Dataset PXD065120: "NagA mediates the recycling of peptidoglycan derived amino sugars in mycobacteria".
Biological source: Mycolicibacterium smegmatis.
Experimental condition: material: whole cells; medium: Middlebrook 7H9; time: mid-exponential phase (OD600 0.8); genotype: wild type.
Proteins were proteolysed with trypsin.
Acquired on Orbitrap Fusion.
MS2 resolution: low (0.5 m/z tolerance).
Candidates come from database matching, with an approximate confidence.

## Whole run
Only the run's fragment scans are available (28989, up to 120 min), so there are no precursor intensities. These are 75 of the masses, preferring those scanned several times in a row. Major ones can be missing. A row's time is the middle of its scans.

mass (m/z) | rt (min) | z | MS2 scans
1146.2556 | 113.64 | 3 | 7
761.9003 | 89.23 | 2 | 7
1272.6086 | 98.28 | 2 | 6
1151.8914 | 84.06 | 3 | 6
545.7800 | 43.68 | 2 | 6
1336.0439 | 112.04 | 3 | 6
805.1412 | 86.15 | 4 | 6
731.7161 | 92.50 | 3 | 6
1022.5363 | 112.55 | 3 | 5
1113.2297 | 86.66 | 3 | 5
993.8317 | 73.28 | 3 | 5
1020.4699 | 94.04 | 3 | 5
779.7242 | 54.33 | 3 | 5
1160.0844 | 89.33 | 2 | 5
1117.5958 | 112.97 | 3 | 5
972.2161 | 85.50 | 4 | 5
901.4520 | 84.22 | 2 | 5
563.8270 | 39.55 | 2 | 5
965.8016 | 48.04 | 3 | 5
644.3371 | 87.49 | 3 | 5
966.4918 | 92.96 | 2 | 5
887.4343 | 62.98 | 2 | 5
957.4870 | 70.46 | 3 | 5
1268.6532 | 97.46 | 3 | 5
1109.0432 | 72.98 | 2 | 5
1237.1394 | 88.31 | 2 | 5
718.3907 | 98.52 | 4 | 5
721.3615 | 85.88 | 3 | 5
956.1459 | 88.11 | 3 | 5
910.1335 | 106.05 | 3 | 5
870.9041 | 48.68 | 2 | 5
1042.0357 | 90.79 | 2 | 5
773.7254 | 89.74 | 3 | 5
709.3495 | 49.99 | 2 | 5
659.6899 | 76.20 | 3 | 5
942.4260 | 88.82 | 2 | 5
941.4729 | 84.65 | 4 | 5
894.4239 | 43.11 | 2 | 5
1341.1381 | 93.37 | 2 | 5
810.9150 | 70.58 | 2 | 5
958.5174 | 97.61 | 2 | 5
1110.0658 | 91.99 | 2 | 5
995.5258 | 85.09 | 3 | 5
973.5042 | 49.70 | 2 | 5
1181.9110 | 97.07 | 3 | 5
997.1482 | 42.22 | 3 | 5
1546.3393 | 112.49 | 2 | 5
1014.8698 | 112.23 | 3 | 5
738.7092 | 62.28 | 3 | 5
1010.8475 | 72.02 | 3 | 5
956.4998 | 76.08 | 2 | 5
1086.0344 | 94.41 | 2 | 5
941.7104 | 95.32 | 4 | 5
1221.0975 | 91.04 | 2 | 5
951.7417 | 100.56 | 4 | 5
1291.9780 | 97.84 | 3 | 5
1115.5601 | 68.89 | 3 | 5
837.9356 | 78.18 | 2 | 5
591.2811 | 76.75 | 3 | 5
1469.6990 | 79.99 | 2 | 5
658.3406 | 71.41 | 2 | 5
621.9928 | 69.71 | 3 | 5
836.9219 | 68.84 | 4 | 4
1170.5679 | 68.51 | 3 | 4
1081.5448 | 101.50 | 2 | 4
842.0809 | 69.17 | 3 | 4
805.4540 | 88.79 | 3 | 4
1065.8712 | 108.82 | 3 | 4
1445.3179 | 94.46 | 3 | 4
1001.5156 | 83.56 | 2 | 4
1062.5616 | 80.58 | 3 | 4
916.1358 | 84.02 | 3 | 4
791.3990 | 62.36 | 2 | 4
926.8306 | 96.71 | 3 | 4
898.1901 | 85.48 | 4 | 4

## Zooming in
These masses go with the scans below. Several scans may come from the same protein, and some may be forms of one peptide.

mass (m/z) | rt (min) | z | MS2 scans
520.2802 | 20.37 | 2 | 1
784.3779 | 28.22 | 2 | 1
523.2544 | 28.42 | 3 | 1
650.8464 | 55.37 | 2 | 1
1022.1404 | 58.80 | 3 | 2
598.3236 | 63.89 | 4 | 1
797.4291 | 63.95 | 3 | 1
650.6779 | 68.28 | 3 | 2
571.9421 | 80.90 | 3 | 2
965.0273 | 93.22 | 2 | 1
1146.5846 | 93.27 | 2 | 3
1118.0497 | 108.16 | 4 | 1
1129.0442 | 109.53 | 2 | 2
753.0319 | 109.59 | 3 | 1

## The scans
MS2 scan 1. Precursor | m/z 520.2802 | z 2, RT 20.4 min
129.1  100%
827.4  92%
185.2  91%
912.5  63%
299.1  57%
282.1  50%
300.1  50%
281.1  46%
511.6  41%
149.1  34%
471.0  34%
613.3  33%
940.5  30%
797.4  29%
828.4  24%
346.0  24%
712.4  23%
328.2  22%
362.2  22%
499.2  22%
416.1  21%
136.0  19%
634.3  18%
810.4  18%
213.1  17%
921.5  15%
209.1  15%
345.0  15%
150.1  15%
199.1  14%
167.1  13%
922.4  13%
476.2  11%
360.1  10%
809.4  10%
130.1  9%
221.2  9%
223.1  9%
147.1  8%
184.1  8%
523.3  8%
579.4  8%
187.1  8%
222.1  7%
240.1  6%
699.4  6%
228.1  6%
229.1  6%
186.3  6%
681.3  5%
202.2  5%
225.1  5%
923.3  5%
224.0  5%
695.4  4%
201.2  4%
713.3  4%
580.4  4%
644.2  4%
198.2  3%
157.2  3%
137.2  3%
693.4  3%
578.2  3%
Marked peaks: 147.1 y1; 362.2 y4; 499.2 y5; 613.3 y6; 712.4 y7; 827.4 y8; 940.5 y9; 471.0 y9++; 213.1 b2; 328.2 b3; 129.1 y1-H2O; 695.4 y7-NH3; 809.4 y8-H2O; 810.4 y8-NH3; 523.3 b5-H2O; 185.2 a2; 511.6 parent-H2O++; 713.3 y7 iso1; 828.4 y8 iso1
Top candidate: VLDVNHGGTK - confident
From: Catalase-peroxidase 1 (katG1, A0R609)

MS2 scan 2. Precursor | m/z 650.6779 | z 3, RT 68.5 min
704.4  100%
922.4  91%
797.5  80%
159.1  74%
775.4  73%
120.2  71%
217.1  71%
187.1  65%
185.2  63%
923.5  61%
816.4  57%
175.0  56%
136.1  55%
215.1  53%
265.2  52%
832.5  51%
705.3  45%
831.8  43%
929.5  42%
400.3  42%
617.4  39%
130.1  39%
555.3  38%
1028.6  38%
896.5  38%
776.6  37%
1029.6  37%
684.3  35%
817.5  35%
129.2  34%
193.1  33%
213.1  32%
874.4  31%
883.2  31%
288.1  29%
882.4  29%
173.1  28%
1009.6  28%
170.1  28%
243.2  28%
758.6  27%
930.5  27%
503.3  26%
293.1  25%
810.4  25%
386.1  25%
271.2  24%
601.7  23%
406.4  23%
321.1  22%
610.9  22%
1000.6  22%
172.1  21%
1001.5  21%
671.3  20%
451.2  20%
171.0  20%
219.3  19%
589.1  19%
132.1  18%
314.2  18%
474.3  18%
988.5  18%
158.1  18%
Marked peaks: 175.0 y1; 503.3 y4; 617.4 y5; 704.4 y6; 775.4 y7; 922.4 y8; 882.4 y16++; 173.1 b3++; 816.4 b7; 929.5 b8; 1028.6 b9; 158.1 y1-NH3; 271.2 y2-NH3; 288.1 b2 or y2; 831.8 b15++ or y15++; 120.2 immonium F; 159.1 immonium W; 705.3 y6 iso1; 776.6 y7 iso1; 817.5 b7 iso1; 923.5 y8 iso1; 930.5 b8 iso1
Top candidate: WTGTRVDLVFASNSQLR - confident
From: Catalase-peroxidase 1 (katG1, A0R609)

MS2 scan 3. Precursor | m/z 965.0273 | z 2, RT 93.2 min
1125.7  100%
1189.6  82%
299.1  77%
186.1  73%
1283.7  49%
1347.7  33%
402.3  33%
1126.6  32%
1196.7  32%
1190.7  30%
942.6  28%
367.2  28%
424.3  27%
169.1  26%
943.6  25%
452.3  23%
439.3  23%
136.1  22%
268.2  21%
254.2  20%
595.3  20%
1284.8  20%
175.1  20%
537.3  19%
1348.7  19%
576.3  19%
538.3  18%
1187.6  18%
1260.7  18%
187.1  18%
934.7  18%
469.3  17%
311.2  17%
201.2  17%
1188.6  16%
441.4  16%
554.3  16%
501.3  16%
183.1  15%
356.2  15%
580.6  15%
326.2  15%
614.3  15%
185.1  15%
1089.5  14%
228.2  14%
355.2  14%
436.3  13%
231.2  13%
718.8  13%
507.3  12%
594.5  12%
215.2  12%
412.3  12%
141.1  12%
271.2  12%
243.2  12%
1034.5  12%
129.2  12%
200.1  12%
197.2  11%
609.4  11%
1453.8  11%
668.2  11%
Marked peaks: 175.1 y1; 402.3 y4; 501.3 y5; 614.3 y6; 1189.6 y11; 595.3 y11++; 1260.7 y12; 1347.7 y13; 186.1 b2; 299.1 b3; 412.3 b4; 469.3 b5; 169.1 b2-NH3; 452.3 b5-NH3; 1196.7 b12-H2O; 441.4 a5; 554.3 a6; 271.2 a3 or y2-NH3; 1190.7 y11 iso1; 1348.7 y13 iso1
Top candidate: ANLLGLSAPEM[Oxidation]TTLVGGLR - confident
From: Catalase-peroxidase 1 (katG1, A0R609)

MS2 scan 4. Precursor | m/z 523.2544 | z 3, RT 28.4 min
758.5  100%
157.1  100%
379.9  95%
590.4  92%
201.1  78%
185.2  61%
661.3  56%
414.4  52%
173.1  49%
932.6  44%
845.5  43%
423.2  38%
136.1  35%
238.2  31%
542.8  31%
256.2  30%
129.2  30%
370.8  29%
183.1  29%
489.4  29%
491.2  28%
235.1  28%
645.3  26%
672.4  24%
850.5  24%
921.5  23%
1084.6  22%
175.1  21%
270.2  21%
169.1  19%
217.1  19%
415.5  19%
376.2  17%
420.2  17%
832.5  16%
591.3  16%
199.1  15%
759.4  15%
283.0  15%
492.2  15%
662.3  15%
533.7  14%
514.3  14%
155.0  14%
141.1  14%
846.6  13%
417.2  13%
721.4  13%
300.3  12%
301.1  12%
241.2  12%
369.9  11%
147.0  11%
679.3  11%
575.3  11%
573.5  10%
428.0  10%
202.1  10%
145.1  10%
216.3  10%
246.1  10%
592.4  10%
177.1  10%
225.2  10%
Marked peaks: 147.0 y1; 491.2 y4; 246.1 y4++; 721.4 y6; 850.5 y7; 921.5 y8; 1084.6 y9; 542.8 y9++; 185.2 b2; 256.2 b3; 238.2 b3-H2O; 157.1 a2; 136.1 immonium Y
Top candidate: ALAEVYAEDDSKEK - confident
From: Catalase-peroxidase 1 (katG1, A0R609)

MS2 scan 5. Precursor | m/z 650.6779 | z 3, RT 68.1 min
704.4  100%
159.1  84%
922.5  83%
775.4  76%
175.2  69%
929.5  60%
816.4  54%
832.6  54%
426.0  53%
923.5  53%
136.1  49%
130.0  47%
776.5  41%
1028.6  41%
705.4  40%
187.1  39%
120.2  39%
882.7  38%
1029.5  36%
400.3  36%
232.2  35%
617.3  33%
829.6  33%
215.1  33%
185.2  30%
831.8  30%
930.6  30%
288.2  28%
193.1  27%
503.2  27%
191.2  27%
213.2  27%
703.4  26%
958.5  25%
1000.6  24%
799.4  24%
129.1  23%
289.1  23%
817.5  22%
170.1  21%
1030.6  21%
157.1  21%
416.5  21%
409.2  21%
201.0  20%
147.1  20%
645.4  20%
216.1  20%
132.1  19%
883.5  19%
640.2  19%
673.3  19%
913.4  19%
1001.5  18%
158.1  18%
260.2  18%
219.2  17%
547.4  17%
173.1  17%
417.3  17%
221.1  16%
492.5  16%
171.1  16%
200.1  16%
Same precursor as scan 2 and at about the same time. Shared peaks include that scan's b9, y1, y4, y5, y6, y7, y8 and y16++.
Marked peaks: 175.2 y1; 288.2 y2; 503.2 y4; 617.3 y5; 704.4 y6; 775.4 y7; 922.5 y8; 882.7 y16++; 816.4 b7; 409.2 b7++; 929.5 b8; 1028.6 b9; 157.1 y1-H2O; 799.4 b7-NH3; 260.2 a2; 831.8 b15++ or y15++; 120.2 immonium F; 159.1 immonium W; 705.4 y6 iso1; 776.5 y7 iso1; 817.5 b7 iso1; 923.5 y8 iso1; 930.6 b8 iso1
Top candidate: WTGTRVDLVFASNSQLR - confident
From: Catalase-peroxidase 1 (katG1, A0R609)

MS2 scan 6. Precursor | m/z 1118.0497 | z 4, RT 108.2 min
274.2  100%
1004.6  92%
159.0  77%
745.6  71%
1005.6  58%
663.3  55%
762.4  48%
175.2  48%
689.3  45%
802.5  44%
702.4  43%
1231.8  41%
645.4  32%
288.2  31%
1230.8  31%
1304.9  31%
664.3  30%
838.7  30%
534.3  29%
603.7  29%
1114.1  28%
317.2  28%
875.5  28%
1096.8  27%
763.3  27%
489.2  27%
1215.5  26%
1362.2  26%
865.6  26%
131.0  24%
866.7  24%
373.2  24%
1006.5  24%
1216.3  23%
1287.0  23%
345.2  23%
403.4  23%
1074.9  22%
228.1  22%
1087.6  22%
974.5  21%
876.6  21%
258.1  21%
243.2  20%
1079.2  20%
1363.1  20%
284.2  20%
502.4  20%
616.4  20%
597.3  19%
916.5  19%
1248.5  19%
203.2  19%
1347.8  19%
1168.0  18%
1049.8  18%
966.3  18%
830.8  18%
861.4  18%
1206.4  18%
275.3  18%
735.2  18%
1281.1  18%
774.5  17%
Marked peaks: 175.2 y1; 288.2 y2; 645.4 y5; 702.4 y6; 865.6 y7; 745.6 y13++; 838.7 y14++; 1096.8 y18++; 1215.5 y20++; 1281.1 y21++; 1362.2 y35+++; 258.1 b3; 735.2 b14++; 1304.9 b24++; 131.0 a2
Top candidate: SAVQNLDVDALRADIVEVMHTSQDWWPADFGHYGPLFIR - probable
From: Catalase-peroxidase 1 (katG1, A0R609)

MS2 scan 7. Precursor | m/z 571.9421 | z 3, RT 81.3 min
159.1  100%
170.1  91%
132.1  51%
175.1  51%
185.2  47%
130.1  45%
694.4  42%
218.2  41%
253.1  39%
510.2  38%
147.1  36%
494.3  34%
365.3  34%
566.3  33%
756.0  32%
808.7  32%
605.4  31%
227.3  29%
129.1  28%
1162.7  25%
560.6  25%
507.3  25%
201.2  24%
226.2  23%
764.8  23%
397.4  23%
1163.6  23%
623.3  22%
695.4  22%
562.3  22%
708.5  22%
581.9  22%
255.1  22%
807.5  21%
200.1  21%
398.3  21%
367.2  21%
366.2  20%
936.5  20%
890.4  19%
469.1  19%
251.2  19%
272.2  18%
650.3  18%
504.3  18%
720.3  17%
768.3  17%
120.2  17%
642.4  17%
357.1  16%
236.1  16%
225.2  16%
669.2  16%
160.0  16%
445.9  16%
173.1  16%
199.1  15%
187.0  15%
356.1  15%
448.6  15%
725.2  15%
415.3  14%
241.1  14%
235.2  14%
Marked peaks: 147.1 y1; 218.2 y2; 365.3 y3; 494.3 y4; 623.3 y5; 694.4 y6; 807.5 y7; 936.5 y8; 469.1 y8++; 1162.7 y10; 581.9 y10++; 650.3 y11++; 764.8 y13++; 510.2 y13+++; 415.3 b3; 130.1 y1-NH3; 201.2 y2-NH3; 605.4 y5-H2O; 272.2 a2; 566.3 parent-H2O+++; 120.2 immonium F; 159.1 immonium W; 695.4 y6 iso1; 1163.6 y10 iso1
Top candidate: WLDHPEELAEEFAK - confident
From: Catalase-peroxidase 1 (katG1, A0R609)

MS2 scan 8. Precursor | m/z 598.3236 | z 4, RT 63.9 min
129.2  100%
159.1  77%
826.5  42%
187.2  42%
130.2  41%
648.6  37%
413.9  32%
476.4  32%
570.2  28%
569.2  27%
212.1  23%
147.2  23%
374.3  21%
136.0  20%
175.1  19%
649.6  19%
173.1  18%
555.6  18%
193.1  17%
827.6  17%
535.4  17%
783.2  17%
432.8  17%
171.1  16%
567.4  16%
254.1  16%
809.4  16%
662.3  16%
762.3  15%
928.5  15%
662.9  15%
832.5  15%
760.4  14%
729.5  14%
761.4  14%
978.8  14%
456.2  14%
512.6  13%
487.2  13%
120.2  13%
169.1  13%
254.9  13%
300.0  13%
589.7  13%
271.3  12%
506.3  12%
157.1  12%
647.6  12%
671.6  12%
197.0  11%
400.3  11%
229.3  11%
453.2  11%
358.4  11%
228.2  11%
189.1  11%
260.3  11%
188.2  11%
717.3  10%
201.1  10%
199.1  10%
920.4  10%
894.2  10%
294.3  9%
Marked peaks: 147.2 y1; 260.3 y2; 374.3 y3; 487.2 y4; 729.5 y6; 826.5 y7; 413.9 y7++; 928.5 y16++; 535.4 b5; 129.2 y1-H2O; 159.1 immonium W; 827.6 y7 iso1
Top candidate: IKPPVAGGSNRDWWPNQLNLK - confident
From: Catalase-peroxidase 1 (katG1, A0R609)

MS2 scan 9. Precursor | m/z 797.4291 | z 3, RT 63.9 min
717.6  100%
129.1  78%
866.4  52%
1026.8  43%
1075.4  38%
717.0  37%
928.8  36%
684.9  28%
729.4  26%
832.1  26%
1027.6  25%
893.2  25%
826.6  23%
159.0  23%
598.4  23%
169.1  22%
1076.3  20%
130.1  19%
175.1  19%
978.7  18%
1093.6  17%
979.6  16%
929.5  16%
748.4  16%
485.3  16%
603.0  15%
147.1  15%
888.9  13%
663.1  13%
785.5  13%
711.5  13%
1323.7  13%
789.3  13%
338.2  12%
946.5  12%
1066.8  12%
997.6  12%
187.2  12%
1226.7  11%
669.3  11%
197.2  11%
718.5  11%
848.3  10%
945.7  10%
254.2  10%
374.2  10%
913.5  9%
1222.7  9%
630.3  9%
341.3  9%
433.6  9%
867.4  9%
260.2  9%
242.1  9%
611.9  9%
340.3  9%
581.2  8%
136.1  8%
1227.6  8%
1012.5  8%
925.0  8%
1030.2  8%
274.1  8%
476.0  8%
Same neutral mass as scan 8, at another charge and at about the same time. The peaks in common include scan 8's y1, y2, y3, y6, y7 and y16++.
Marked peaks: 147.1 y1; 260.2 y2; 374.2 y3; 729.4 y6; 826.6 y7; 1012.5 y8; 893.2 y15++; 928.8 y16++; 1026.8 y18++; 684.9 y18+++; 1075.4 y19++; 717.0 y19+++; 242.1 b2; 888.9 b16++; 129.1 y1-H2O; 598.4 y5-NH3; 159.0 immonium W
Top candidate: IKPPVAGGSNRDWWPNQLNLK - confident
From: Catalase-peroxidase 1 (katG1, A0R609)

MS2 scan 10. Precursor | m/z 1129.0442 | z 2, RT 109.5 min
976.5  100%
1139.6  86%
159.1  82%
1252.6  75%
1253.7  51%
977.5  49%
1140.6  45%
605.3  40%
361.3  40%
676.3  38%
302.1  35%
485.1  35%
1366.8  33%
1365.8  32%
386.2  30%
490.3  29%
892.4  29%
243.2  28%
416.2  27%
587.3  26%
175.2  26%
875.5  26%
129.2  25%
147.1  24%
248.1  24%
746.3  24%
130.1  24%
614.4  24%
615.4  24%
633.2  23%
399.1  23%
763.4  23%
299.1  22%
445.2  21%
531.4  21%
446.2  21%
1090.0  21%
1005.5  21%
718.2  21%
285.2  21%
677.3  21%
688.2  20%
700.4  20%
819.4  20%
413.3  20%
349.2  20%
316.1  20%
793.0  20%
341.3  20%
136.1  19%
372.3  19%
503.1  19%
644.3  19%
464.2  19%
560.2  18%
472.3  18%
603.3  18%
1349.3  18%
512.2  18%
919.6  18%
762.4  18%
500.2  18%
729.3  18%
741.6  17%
Marked peaks: 147.1 y1; 248.1 y2; 361.3 y3; 490.3 y4; 676.3 y5; 919.6 y7; 976.5 y8; 1139.6 y9; 1252.6 y10; 1365.8 y11; 302.1 b2; 416.2 b3; 503.1 b4; 763.4 b6; 892.4 b7; 1005.5 b8; 129.2 y1-H2O; 472.3 y4-H2O; 399.1 b3-NH3; 485.1 b4-H2O; 633.2 b5-NH3; 746.3 b6-NH3; 875.5 b7-NH3; 136.1 immonium Y; 677.3 y5 iso1; 977.5 y8 iso1; 1140.6 y9 iso1; 1253.7 y10 iso1; 1366.8 y11 iso1
Top candidate: WDNSFLEILYGNEWELTK - confident
From: Catalase-peroxidase 1 (katG1, A0R609)

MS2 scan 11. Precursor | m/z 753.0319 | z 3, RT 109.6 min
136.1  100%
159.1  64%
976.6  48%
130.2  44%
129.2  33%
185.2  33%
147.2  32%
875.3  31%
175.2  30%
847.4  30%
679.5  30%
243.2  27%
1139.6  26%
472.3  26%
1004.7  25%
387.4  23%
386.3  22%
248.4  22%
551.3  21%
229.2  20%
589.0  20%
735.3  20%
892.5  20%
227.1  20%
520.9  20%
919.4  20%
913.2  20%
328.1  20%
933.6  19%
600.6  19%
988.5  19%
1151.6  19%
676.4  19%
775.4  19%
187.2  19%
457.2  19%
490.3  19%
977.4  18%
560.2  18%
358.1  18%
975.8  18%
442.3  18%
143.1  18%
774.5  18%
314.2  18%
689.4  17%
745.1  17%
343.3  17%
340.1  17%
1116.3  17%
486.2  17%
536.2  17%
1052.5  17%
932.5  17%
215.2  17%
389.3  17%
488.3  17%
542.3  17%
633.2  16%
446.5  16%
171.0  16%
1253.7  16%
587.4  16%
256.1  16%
The same neutral mass as scan 10, in a different charge state and at about the same time. Shared peaks include that scan's b7, y1, y2, y4, y5, y7, y8 and y9.
Marked peaks: 147.2 y1; 248.4 y2; 490.3 y4; 676.4 y5; 919.4 y7; 976.6 y8; 1139.6 y9; 892.5 b7; 560.2 b9++; 129.2 y1-H2O; 130.2 y1-NH3; 486.2 b4-NH3; 988.5 b8-NH3; 136.1 immonium Y; 159.1 immonium W; 977.4 y8 iso1
Top candidate: WDNSFLEILYGNEWELTK - probable
From: Catalase-peroxidase 1 (katG1, A0R609)

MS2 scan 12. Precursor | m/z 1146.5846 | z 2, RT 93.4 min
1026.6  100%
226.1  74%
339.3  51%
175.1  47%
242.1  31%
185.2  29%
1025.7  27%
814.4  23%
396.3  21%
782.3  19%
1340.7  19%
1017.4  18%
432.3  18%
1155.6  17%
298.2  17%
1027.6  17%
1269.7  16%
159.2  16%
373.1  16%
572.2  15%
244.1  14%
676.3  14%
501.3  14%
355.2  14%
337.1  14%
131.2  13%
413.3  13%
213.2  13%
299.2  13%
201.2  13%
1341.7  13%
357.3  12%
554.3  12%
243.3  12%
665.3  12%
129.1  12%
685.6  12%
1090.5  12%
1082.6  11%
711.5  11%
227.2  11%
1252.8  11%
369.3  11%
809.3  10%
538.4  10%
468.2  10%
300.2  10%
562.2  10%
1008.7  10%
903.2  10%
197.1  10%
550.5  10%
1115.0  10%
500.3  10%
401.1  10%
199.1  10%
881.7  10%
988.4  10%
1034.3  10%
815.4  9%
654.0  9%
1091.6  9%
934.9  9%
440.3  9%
Marked peaks: 175.1 y1; 373.1 y3; 501.3 y4; 572.2 y5; 814.4 y7; 1026.6 y9; 1155.6 y10; 1269.7 y11; 1340.7 y12; 242.1 b2; 339.3 b3; 355.2 y3-H2O; 554.3 y5-H2O; 159.2 immonium W; 815.4 y7 iso1; 1027.6 y9 iso1; 1341.7 y12 iso1
Top candidate: LQPQLGWEANEPDELAQVVR - confident
From: Catalase-peroxidase 1 (katG1, A0R609)

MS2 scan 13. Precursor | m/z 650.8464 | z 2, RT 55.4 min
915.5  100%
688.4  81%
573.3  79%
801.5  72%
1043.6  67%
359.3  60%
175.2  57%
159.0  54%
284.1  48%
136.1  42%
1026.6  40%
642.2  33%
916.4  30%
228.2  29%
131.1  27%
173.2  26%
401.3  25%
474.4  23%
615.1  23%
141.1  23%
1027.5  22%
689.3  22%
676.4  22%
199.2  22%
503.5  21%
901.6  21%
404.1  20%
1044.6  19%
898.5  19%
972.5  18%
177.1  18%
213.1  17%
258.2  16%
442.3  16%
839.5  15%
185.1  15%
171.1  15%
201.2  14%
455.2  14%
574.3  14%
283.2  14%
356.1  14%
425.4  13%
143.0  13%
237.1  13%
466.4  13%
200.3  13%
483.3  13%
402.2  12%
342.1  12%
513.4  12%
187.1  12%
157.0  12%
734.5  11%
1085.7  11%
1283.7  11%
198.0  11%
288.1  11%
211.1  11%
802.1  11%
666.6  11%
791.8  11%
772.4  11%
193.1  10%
Relative to scan 6, the neutral mass is about 3168.49 Da lighter. Recurring here: scan 6's b3, y1 and y2.
Marked peaks: 175.2 y1; 288.1 y2; 359.3 y3; 474.4 y4; 573.3 y5; 688.4 y6; 801.5 y7; 401.3 y7++; 915.5 y8; 1043.6 y9; 159.0 b2; 258.2 b3; 898.5 y8-NH3; 141.1 b2-H2O; 483.3 b5-NH3; 131.1 a2; 642.2 parent-H2O++; 574.3 y5 iso1; 689.3 y6 iso1; 916.4 y8 iso1; 1044.6 y9 iso1
Top candidate: SAVQNLDVDALR - confident
From: Catalase-peroxidase 1 (katG1, A0R609)

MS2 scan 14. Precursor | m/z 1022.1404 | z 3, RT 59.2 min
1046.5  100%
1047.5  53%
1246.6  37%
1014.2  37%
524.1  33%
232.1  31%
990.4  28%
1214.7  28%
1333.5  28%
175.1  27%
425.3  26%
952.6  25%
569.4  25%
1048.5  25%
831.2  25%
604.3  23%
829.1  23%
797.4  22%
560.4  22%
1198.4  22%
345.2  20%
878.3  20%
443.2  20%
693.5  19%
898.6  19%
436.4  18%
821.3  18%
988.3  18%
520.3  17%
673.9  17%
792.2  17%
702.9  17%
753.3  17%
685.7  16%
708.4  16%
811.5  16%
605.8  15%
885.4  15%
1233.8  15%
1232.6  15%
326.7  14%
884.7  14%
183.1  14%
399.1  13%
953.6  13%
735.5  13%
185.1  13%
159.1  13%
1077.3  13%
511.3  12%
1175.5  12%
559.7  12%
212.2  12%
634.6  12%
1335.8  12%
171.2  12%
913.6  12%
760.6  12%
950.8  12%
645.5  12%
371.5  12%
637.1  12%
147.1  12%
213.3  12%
Marked peaks: 175.1 y1; 232.1 y2; 436.4 y4; 604.3 y6; 821.3 y8; 878.3 y9; 1046.5 y11; 524.1 y11++; 1232.6 y13; 1333.5 y14; 708.4 b6; 952.6 b8; 520.3 b9++; 1233.8 b11; 673.9 b12++; 953.6 b8 iso1; 1047.5 y11 iso1
Top candidate: PEDRPIEDSPPIGEAQTDAPAGGC[Carbamidomethyl]PAGFGR - confident
From: Catalase-peroxidase 1 (katG1, A0R609)

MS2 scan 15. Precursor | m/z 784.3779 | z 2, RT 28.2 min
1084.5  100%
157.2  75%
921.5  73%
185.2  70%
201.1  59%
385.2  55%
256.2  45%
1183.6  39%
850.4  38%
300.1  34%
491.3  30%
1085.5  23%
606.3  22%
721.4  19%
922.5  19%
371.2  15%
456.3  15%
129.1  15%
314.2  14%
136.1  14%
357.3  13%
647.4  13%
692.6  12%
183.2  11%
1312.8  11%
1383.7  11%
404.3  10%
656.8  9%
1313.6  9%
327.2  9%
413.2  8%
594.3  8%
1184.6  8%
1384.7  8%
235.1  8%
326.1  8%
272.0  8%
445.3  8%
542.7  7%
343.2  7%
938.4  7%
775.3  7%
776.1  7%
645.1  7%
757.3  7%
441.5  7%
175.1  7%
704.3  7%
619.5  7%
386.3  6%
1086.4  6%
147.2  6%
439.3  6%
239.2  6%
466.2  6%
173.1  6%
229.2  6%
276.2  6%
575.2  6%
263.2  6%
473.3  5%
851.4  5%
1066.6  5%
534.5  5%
Same neutral mass as scan 4, at another charge and at about the same time. The peaks in common include that scan's b3, y1, y4, y6, y7, y8, y9 and y9++.
Marked peaks: 147.2 y1; 276.2 y2; 404.3 y3; 491.3 y4; 606.3 y5; 721.4 y6; 850.4 y7; 921.5 y8; 1084.5 y9; 542.7 y9++; 1183.6 y10; 1312.8 y11; 656.8 y11++; 1383.7 y12; 692.6 y12++; 185.2 b2; 256.2 b3; 385.2 b4; 647.4 b6; 129.1 y1-H2O; 473.3 y4-H2O; 704.3 y6-NH3; 1066.6 y9-H2O; 239.2 b3-NH3; 466.2 b5-H2O; 157.2 a2; 357.3 a4; 456.3 a5; 619.5 a6; 136.1 immonium Y; 851.4 y7 iso1; 922.5 y8 iso1; 1085.5 y9 iso1; 1184.6 y10 iso1; 1313.6 y11 iso1; 1384.7 y12 iso1
Top candidate: ALAEVYAEDDSKEK - confident
From: Catalase-peroxidase 1 (katG1, A0R609)

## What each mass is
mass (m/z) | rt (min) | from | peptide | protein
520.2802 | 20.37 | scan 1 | VLDVNHGGTK | katG1
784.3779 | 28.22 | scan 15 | ALAEVYAEDDSKEK | katG1
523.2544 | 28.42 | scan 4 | ALAEVYAEDDSKEK | katG1
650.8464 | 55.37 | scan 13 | SAVQNLDVDALR | katG1
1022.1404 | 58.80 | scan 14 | PEDRPIEDSPPIGEAQTDAPAGGC[Carbamidomethyl]PAGFGR | katG1
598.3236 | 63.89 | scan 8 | IKPPVAGGSNRDWWPNQLNLK | katG1
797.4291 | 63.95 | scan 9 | IKPPVAGGSNRDWWPNQLNLK | katG1
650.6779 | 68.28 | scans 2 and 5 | WTGTRVDLVFASNSQLR | katG1
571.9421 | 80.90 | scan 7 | WLDHPEELAEEFAK | katG1
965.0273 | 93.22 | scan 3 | ANLLGLSAPEM[Oxidation]TTLVGGLR | katG1
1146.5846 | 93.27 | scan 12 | LQPQLGWEANEPDELAQVVR | katG1
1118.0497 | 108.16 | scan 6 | SAVQNLDVDALRADIVEVMHTSQDWWPADFGHYGPLFIR | katG1
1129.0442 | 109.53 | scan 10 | WDNSFLEILYGNEWELTK | katG1
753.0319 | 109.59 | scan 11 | WDNSFLEILYGNEWELTK | katG1

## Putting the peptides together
- Scans 1, 2, 3, 4, 5, 6, 7, 8, 9, 10, 11, 12, 13, 14 and 15: 11 peptides of Catalase-peroxidase 1 (katG1, A0R609). These scans cover residues 2-52, 72-110, 335-352, 404-417, 504-523, 612-640 and 688-718 of its 739 residues.